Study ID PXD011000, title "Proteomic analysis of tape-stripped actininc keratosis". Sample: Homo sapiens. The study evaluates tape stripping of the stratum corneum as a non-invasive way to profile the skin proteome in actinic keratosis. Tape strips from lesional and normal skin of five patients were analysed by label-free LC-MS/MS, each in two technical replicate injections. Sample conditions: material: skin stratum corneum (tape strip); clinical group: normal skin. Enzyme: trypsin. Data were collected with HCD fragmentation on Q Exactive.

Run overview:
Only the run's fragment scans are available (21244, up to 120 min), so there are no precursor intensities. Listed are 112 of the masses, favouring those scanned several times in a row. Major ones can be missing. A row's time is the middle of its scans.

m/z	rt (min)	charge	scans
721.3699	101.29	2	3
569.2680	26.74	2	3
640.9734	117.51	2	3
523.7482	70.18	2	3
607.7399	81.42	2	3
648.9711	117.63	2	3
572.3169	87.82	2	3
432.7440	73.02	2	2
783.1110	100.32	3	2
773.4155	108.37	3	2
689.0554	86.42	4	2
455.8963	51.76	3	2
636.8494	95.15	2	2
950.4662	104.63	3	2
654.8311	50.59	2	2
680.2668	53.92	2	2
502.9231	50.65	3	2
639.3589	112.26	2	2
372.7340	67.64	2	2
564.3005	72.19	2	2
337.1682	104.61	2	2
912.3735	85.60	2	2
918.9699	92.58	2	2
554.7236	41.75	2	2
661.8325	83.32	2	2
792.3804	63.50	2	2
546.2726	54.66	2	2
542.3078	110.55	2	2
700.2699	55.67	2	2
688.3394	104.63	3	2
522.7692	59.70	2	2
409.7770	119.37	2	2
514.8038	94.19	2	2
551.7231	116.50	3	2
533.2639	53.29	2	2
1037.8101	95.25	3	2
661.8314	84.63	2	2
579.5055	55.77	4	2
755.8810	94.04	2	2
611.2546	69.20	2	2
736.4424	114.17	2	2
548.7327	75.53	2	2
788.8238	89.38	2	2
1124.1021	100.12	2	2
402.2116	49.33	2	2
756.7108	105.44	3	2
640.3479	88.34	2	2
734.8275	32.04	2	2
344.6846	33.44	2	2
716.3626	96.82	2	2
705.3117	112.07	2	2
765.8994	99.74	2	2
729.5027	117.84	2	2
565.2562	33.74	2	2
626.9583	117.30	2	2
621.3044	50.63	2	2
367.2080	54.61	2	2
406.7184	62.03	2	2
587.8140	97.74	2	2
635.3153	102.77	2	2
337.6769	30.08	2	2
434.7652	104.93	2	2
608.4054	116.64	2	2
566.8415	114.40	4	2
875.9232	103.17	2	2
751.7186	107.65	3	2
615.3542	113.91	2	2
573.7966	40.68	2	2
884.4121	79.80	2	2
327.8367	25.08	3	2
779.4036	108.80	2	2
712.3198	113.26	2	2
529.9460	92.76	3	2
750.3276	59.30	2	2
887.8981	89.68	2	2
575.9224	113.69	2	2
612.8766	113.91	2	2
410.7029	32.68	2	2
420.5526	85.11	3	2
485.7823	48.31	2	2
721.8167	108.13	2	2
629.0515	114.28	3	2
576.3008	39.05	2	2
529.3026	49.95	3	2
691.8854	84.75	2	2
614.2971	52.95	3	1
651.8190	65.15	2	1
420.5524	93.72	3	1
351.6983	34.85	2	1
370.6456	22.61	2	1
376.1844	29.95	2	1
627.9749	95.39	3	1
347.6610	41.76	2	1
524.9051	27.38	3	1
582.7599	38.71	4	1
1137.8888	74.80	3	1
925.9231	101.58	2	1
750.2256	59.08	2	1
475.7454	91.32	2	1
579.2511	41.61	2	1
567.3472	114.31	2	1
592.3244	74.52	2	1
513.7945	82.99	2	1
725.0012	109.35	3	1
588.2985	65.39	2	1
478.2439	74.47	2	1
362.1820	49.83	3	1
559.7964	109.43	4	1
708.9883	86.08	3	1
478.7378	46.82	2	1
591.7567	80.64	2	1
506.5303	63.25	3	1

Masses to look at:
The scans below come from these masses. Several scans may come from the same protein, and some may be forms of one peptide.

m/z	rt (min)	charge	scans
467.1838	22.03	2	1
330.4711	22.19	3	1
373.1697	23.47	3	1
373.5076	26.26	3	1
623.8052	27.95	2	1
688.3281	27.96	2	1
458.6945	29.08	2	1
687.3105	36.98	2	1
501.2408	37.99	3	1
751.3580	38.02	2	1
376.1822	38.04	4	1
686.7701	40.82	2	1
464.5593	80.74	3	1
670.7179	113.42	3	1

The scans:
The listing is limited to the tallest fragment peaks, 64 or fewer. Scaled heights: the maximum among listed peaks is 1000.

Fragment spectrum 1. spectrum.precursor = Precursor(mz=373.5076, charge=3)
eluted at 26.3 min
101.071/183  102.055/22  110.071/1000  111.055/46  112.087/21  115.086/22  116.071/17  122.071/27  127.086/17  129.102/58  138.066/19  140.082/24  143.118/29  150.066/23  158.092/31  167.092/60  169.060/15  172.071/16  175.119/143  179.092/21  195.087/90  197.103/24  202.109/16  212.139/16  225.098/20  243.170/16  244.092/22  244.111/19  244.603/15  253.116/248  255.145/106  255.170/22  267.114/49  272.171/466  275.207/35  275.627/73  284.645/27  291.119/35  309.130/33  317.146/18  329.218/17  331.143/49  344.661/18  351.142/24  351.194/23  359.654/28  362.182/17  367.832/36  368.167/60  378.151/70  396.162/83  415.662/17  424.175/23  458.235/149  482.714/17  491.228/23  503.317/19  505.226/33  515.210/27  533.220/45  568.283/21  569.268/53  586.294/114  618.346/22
Possible identities:
1) HGNSHQGEPR	0.99
Fragment assignments:
101.07 Q immonium
102.06 E immonium
110.07 H immonium
112.09 R-NH3 immonium
158.09 y1-NH3
167.09 a2
172.07 int. GN
175.12 y1
195.09 b2
197.10 int. SH-CO
225.10 int. SH
255.15 y2-NH3
267.11 b5++
272.17 y2
284.65 y5-H2O++
291.12 b3-H2O
309.13 b3
331.14 b6++
351.14 b7-NH3++
359.65 b7++
362.18 y6++
367.83 precursor-NH3+++
368.17 a4
378.15 b4-H2O
396.16 b4
415.66 b8-NH3++
424.18 b8++
458.24 y4
482.71 y9-NH3++
491.23 y9++
505.23 a5
515.21 b5-H2O
533.22 b5
568.28 y5-H2O
569.27 y5-NH3
586.29 y5

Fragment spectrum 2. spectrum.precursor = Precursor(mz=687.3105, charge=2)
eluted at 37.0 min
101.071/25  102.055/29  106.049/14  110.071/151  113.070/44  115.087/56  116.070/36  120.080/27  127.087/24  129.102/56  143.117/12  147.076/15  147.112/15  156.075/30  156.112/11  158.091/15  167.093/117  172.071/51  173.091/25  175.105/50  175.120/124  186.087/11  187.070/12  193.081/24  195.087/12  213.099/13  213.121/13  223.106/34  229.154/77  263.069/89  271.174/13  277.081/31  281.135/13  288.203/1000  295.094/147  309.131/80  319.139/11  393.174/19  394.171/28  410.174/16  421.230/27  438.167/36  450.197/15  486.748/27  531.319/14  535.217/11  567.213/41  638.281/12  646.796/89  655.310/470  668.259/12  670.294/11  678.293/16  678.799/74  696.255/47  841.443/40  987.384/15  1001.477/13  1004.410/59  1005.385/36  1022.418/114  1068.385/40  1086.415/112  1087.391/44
Possible identities:
1) (+57.02)-NHEEEM(+15.99)KDLR	0.90
Fragment assignments:
102.06 E immonium
110.07 H immonium
158.09 y1-NH3
172.07 b1
175.12 y1
271.17 y2-NH3
281.14 a2
288.20 y2
309.13 b2
410.17 a3
438.17 b3
531.32 y4
567.21 b4
655.31 precursor-CH4SO++
668.26 a5
678.29 precursor-H2O++
678.80 precursor-NH3++
696.26 b5
1022.42 b8-CH4SO
1068.39 b8-H2O
1086.42 b8

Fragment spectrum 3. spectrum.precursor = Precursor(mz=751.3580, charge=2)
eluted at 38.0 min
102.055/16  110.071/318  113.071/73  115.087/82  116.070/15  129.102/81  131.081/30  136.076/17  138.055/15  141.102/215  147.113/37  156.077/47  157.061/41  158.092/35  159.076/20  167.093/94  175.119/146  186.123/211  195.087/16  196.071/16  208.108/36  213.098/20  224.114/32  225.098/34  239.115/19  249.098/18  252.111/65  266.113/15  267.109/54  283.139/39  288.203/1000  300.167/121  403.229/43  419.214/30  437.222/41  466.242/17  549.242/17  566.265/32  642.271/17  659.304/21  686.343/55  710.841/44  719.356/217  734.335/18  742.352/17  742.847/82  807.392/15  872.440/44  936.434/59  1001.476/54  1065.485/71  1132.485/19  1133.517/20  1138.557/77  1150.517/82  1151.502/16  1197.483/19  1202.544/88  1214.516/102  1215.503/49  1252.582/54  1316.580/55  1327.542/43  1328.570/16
Relative to scan 2, the neutral mass is about 128.09 Da heavier. The peaks in common include scan 2's y1 and y2. Moved by the same mass: that scan's b1 to 300.17 (b2 here), b2 to 437.22 (b3 here), b3 to 566.27 (b4 here), b8 to 1214.52 (b9 here).
Possible identities:
1) (+57.02)-KNHEEEM(+15.99)KDLR	0.90
Fragment assignments:
102.06 E immonium
110.07 H immonium
158.09 y1-NH3
175.12 y1
186.12 b1
239.12 int. HE-CO
249.10 int. HE-H2O
267.11 int. HE
283.14 b2-NH3
288.20 y2
300.17 b2
403.23 y3
419.21 b3-H2O
437.22 b3
549.24 b4-NH3
566.27 b4
719.36 precursor-CH4SO++
742.35 precursor-H2O++
742.85 precursor-NH3++
807.39 y6
872.44 y7-CH4SO
936.43 y7
1065.49 y8
1197.48 b9-NH3
1202.54 y9
1214.52 b9
1252.58 y10-CH4SO
1316.58 y10

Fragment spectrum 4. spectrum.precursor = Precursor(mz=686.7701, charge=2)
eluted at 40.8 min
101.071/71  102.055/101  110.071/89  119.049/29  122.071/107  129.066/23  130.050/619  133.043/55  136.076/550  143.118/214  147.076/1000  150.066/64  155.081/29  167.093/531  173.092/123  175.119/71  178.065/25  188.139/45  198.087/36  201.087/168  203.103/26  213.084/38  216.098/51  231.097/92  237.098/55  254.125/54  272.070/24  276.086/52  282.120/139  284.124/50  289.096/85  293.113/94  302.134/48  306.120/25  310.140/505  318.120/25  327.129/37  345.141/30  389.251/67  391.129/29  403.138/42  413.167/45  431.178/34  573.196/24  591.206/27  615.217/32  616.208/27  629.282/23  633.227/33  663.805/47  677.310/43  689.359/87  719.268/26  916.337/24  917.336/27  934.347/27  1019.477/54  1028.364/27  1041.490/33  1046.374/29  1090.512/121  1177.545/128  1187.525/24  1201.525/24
Possible identities:
1) AETEC(+57.02)QNTEYQ	0.99
Fragment assignments:
101.07 Q immonium
102.06 E immonium
129.07 y1-H2O
130.05 y1-NH3
133.04 C(cam) immonium
136.08 Y immonium
147.08 y1
173.09 a2
198.09 int. NT-H2O
201.09 b2
203.10 int. ET-CO
216.10 int. NT
231.10 int. ET
284.12 b3-H2O
289.10 int. C(+57.02)Q
293.11 y2-NH3
302.13 b3
310.14 y2
327.13 int. NTE-H2O
345.14 int. NTE
391.13 int. TEC(+57.02)
403.14 int. C(+57.02)QN
413.17 b4-H2O
431.18 b4
573.20 b5-H2O
591.21 b5
719.27 b6
916.34 b8-H2O
917.34 b8-NH3
1046.37 b9-NH3

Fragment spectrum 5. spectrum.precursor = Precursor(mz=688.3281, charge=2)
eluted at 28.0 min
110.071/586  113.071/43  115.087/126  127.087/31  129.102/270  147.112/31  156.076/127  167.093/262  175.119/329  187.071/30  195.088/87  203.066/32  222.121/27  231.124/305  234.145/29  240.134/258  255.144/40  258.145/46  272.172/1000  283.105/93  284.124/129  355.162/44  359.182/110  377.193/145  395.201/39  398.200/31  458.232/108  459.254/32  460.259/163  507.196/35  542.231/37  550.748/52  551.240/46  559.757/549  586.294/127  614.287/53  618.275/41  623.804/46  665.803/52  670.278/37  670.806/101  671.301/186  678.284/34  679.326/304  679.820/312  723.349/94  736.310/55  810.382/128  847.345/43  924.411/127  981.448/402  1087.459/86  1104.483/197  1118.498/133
Relative to scan 1, the neutral mass is about 257.14 Da heavier. The peaks in common include that scan's y1, y2, y4 and y5.
Possible identities:
1) EKHGNSHQGEPR	0.99
Fragment assignments:
110.07 H immonium
167.09 int. HG-CO
175.12 y1
187.07 int. GE
195.09 int. HG
240.13 b2-H2O
255.14 y2-NH3
258.15 b2
272.17 y2
284.12 int. GEP
377.19 b3-H2O
395.20 b3
458.23 y4
550.75 y10-H2O++
551.24 y10-NH3++
559.76 y10++
586.29 y5
623.80 y11++
679.33 precursor-H2O++
679.82 precursor-NH3++
723.35 y6
810.38 y7
924.41 y8
981.45 y9
1087.46 b10-NH3
1104.48 b10
1118.50 y10

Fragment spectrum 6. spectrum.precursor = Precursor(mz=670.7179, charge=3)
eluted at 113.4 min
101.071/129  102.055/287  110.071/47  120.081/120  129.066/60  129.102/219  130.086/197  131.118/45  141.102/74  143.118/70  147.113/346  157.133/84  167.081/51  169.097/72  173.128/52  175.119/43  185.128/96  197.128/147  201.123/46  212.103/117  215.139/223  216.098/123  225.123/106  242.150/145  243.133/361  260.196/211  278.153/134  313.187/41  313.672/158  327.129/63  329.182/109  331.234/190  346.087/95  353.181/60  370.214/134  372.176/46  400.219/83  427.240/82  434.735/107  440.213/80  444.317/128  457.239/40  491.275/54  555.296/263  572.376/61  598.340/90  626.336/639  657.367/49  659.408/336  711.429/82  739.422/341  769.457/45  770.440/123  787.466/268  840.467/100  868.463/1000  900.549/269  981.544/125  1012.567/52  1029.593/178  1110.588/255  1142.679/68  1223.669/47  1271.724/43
Possible identities:
1) (+57.02)-RNVQALEIELQSQLALK	0.65
Fragment assignments:
101.07 Q immonium
102.06 E immonium
129.10 y1-H2O
130.09 y1-NH3
147.11 y1
157.13 int. AL-CO
185.13 int. AL
215.14 int. LE-CO
216.10 int. QS
225.12 int. LE-H2O
242.15 int. LQ
243.13 int. LE
260.20 y2
278.15 b4++
313.19 int. QAL
313.67 b5++
329.18 int. LQS
331.23 y3
370.21 b6++
372.18 int. EIE
400.22 int. SQLA
427.24 b3
434.74 b7++
444.32 y4
457.24 int. LQSQ
491.28 b8++
555.30 b4
572.38 y5
598.34 a5
626.34 b5
659.41 y6
711.43 a6
739.42 b6
769.46 y7-H2O
770.44 y7-NH3
787.47 y7
840.47 a7
868.46 b7
900.55 y8
981.54 b8
1012.57 y9-NH3
1029.59 y9
1110.59 b9
1142.68 y10
1223.67 b10
1271.72 y11

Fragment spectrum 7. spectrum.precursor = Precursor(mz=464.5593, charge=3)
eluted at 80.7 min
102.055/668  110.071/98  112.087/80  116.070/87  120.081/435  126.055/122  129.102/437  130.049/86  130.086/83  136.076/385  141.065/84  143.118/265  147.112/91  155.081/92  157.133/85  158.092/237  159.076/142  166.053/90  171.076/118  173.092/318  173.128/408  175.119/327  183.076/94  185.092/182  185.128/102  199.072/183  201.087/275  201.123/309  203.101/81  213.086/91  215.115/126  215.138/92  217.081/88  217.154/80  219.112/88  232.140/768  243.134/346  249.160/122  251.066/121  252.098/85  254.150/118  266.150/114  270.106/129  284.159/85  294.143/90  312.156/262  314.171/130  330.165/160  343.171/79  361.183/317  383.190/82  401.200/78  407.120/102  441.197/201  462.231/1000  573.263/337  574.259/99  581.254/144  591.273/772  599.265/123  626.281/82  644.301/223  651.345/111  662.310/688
Possible identities:
1) Q(+0.98)SLEASLAETEGR	0.99
Fragment assignments:
102.06 a1
112.09 R-NH3 immonium
141.07 int. AS-H2O
157.13 int. LA-CO
158.09 y1-NH3
159.08 int. AS
173.09 int. EA-CO
173.13 int. SL-CO
175.12 y1
183.08 int. EA-H2O
185.13 int. LA
199.07 b2-H2O
201.09 int. EA
201.12 int. SL
215.12 y2-NH3
215.14 int. LE-CO
217.08 b2
232.14 y2
243.13 int. LE
312.16 b3-H2O
314.17 int. LEA
330.17 b3
343.17 y3-H2O
361.18 y3
401.20 int. SLEA
441.20 b4-H2O
462.23 y4
573.26 y5-H2O
591.27 y5
599.27 b6-H2O
644.30 y6-H2O
662.31 y6

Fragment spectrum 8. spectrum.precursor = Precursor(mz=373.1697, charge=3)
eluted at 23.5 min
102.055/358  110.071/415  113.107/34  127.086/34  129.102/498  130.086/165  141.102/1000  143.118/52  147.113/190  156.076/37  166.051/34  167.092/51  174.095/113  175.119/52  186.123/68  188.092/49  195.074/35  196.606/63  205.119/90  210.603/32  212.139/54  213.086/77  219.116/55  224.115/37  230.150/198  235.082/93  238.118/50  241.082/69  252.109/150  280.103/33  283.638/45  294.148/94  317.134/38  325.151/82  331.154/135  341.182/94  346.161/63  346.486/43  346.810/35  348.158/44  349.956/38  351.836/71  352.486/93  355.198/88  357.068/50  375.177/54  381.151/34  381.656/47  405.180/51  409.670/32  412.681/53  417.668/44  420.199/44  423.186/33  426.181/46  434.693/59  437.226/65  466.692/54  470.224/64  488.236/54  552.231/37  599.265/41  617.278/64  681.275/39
Compared with scan 3, the neutral mass is about 384.21 Da lighter. Shared peaks include that scan's b1 and b3. Moved by the same mass: that scan's y6 to 423.19 (y3 here), y7 to 552.23 (y4 here), y8 to 681.28 (y5 here).
Possible identities:
1) (+57.02)-KNHEEEM(+15.99)K	0.80
2) K(+57.02)NHEEEM(+15.99)K	0.05
The doubt is over which residue is modified.
Fragment assignments (top candidate):
102.06 E immonium
110.07 H immonium
129.10 y1-H2O
130.09 y1-NH3
147.11 y1
186.12 b1
210.60 b3-NH3++
219.12 b3++
230.15 y2-CH4SO
283.64 b4++
294.15 y2
348.16 b5++
351.84 precursor-CH4SO+++
381.15 int. NHE
405.18 y3-H2O
409.67 y6++
412.68 b6++
420.20 b3-NH3
423.19 y3
434.69 y7-CH4SO++
437.23 b3
466.69 y7++
488.24 y4-CH4SO
552.23 y4
617.28 y5-CH4SO
681.28 y5

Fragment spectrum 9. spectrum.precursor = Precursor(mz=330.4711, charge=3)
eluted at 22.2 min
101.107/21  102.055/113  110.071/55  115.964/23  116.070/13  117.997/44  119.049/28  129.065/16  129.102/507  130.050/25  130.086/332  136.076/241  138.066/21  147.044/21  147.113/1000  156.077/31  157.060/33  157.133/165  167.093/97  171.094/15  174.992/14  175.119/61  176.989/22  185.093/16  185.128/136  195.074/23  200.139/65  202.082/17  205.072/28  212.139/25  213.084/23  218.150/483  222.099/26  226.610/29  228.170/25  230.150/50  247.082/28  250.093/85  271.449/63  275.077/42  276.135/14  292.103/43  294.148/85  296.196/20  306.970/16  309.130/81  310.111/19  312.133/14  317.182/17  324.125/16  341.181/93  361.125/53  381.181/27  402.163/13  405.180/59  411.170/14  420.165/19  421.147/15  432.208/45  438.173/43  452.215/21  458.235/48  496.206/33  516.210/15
Possible identities:
1) (+57.02)-NHEEEM(+15.99)K	0.40
2) NH(+57.02)EEEM(+15.99)K	0.05
The doubt is over which residue is modified.
Fragment assignments (top candidate):
101.11 K immonium
102.06 E immonium
110.07 H immonium
129.10 y1-H2O
130.09 y1-NH3
147.11 y1
230.15 y2-CH4SO
276.14 y2-H2O
292.10 b2-NH3
294.15 y2
309.13 b2
405.18 y3-H2O
420.17 b3-H2O
421.15 b3-NH3
438.17 b3

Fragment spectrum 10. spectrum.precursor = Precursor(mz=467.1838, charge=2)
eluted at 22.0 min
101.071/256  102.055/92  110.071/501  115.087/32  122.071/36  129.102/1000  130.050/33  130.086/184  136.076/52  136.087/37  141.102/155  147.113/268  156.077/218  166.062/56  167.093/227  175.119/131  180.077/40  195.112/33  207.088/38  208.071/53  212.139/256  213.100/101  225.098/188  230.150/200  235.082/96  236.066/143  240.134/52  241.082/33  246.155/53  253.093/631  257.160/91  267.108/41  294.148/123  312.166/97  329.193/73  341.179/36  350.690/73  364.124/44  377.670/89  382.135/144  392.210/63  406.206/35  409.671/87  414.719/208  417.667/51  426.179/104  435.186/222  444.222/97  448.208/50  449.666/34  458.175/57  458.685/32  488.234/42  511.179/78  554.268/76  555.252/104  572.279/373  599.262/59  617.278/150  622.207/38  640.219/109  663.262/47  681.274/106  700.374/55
Possible identities:
1) N(+0.98)HEEEM(+15.99)K	0.99
Fragment assignments:
102.06 E immonium
110.07 H immonium
129.10 y1-H2O
130.09 y1-NH3
147.11 y1
225.10 a2
230.15 y2-CH4SO
235.08 b2-H2O
236.07 b2-NH3
253.09 b2
294.15 y2
364.12 b3-H2O
377.67 y6-CH4SO++
382.14 b3
409.67 y6++
435.19 precursor-CH4SO++
458.18 precursor-H2O++
488.23 y4-CH4SO
511.18 b4
617.28 y5-CH4SO
622.21 b5-H2O
640.22 b5
663.26 y5-H2O
681.27 y5

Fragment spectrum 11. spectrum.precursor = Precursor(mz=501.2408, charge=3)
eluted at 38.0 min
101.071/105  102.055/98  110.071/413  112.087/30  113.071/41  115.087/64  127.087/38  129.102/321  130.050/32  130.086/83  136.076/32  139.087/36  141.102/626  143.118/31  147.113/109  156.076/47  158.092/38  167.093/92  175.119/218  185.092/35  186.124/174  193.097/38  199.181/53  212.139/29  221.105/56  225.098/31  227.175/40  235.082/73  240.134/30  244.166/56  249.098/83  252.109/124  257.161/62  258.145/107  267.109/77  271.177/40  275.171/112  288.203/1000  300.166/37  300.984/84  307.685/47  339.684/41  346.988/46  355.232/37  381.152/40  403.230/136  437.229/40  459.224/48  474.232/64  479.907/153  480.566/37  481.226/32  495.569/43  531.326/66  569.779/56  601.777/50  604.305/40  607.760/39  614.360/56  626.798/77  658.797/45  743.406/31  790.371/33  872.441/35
Same neutral mass as scan 3, in a different charge state and at about the same time. Shared peaks include scan 3's b1, b2, b3, y1, y2 and y3.
Possible identities:
1) (+57.02)-KNHEEEM(+15.99)KDLR	0.75
2) K(+57.02)NHEEEM(+15.99)KDLR	0.15
The doubt is over which residue is modified.
Fragment assignments (top candidate):
102.06 E immonium
110.07 H immonium
112.09 R-NH3 immonium
158.09 y1-NH3
175.12 y1
186.12 b1
249.10 int. HE-H2O
252.11 int. NH
257.16 y4-H2O++
267.11 int. HE
271.18 y2-NH3
288.20 y2
300.17 b2
307.69 y5-CH4SO++
339.68 y5++
381.15 int. NHE
403.23 y3
437.23 b3
479.91 precursor-CH4SO+++
495.57 precursor-NH3+++
531.33 y4
569.78 y9-CH4SO++
601.78 y9++
607.76 b9++
614.36 y5-CH4SO
626.80 y10-CH4SO++
658.80 y10++
743.41 y6-CH4SO
790.37 y6-NH3
872.44 y7-CH4SO

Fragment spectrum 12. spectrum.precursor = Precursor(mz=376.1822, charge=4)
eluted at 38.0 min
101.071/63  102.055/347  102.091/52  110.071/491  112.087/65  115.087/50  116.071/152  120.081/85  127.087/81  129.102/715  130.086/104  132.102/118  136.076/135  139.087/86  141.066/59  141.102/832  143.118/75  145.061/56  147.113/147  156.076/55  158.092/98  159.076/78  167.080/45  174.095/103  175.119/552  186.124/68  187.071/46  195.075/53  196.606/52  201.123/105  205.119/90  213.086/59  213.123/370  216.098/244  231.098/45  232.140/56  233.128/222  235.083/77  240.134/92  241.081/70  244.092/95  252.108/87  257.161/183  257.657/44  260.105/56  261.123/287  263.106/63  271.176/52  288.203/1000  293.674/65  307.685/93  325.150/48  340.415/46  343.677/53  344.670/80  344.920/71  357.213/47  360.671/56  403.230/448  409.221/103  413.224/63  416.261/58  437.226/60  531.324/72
The same neutral mass as scan 3, at another charge and at about the same time. A modification may sit on another residue here, which would move the fragments between the two sites. Recurring here: that scan's b3, y1, y2 and y3.
Possible identities:
1) KNH(+57.02)EEEM(+15.99)KDLR	0.55
2) (+57.02)-KNHEEEM(+15.99)KDLR	0.25
The doubt is over which residue is modified.
Fragment assignments (top candidate):
102.06 E immonium
110.07 H immonium
112.09 R-NH3 immonium
158.09 y1-NH3
175.12 y1
257.16 y4-H2O++
271.18 y2-NH3
288.20 y2
357.21 int. KDL
403.23 y3
437.23 b3
531.32 y4

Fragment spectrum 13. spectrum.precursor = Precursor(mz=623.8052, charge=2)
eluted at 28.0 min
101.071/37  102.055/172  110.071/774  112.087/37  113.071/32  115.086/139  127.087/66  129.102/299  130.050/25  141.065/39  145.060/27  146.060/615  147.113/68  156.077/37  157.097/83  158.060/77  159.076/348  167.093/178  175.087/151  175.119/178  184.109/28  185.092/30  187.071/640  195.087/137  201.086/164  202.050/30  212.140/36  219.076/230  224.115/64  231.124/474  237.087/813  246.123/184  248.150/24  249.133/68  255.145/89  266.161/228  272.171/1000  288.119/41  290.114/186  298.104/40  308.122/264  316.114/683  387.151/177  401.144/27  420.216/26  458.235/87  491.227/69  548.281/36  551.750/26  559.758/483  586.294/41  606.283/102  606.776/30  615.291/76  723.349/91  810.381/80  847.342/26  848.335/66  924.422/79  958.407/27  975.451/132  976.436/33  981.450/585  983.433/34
Against scan 1, the neutral mass is about 128.09 Da heavier. The peaks in common include scan 1's y1, y2, y4, y5 and y9++.
Possible identities:
1) KHGNSHQGEPR	0.99
Fragment assignments:
101.07 Q immonium
102.06 E immonium
110.07 H immonium
112.09 R-NH3 immonium
175.12 y1
248.15 b2-H2O
249.13 b2-NH3
255.15 y2-NH3
266.16 b2
272.17 y2
458.24 y4
491.23 y9++
559.76 y10++
586.29 y5
615.29 precursor-NH3++
723.35 y6
810.38 y7
924.42 y8
958.41 b9-NH3
981.45 y9

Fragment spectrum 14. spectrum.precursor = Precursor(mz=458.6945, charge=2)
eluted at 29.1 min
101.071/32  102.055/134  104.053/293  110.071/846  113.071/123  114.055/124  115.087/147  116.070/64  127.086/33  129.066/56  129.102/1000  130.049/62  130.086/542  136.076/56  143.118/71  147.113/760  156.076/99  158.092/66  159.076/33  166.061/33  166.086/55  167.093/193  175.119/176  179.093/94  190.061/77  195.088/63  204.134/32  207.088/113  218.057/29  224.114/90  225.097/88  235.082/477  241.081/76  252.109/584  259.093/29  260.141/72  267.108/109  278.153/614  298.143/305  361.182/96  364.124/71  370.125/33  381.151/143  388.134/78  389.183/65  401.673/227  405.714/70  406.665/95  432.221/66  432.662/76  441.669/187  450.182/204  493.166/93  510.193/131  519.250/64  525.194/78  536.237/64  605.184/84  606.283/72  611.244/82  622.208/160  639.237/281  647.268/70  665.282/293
Possible identities:
1) NHEEEMK	0.99
Fragment assignments:
102.06 E immonium
104.05 M immonium
110.07 H immonium
129.10 y1-H2O
130.09 y1-NH3
147.11 y1
224.11 a2
235.08 b2-NH3
241.08 int. EE-H2O
252.11 b2
259.09 int. EE
260.14 y2-H2O
267.11 int. HE
278.15 y2
364.12 b3-NH3
370.13 int. EEE-H2O
381.15 b3
388.13 int. EEE
389.18 y3-H2O
401.67 y6++
450.18 precursor-NH3++
493.17 b4-NH3
510.19 b4
525.19 int. HEEE
536.24 y4
611.24 a5
622.21 b5-NH3
639.24 b5
647.27 y5-H2O
665.28 y5

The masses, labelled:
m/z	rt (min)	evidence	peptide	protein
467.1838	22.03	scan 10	N(+0.98)HEEEM(+15.99)K	KRT10 (or a close relative)
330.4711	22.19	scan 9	(+57.02)-NHEEEM(+15.99)K (only a guess)	KRT10 (or a close relative), if the peptide is right
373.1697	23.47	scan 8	(+57.02)-KNHEEEM(+15.99)K (site uncertain)	KRT10 (or a close relative)
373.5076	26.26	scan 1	HGNSHQGEPR	KRT10 (or a close relative)
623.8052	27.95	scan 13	KHGNSHQGEPR	KRT10 (or a close relative)
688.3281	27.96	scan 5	EKHGNSHQGEPR	KRT10 (or a close relative)
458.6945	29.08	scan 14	NHEEEMK	KRT10 (or a close relative)
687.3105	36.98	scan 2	(+57.02)-NHEEEM(+15.99)KDLR	KRT10 (or a close relative)
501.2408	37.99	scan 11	(+57.02)-KNHEEEM(+15.99)KDLR (site uncertain)	KRT10 (or a close relative)
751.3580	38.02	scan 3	(+57.02)-KNHEEEM(+15.99)KDLR	KRT10 (or a close relative)
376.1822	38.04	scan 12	KNH(+57.02)EEEM(+15.99)KDLR (uncertain)	KRT10 (or a close relative), if the peptide is right
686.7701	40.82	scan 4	AETEC(+57.02)QNTEYQ	KRT10 (or a close relative)
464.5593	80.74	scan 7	Q(+0.98)SLEASLAETEGR	KRT10 (or a close relative)
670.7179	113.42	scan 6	(+57.02)-RNVQALEIELQSQLALK (uncertain)	KRT10 (or a close relative), if the peptide is right

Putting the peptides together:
- Scans 1, 2, 3, 4, 5, 7, 8, 10, 11, 13 and 14: 9 peptides of Keratin, type I cytoskeletal 10 (KRT10, P13645). These scans cover residues 183-194, 285-295, 387-399 and 423-433 of its 584 residues. 2 of the peptides could also come from a close relative. Scans 6, 9 and 12 may belong here too.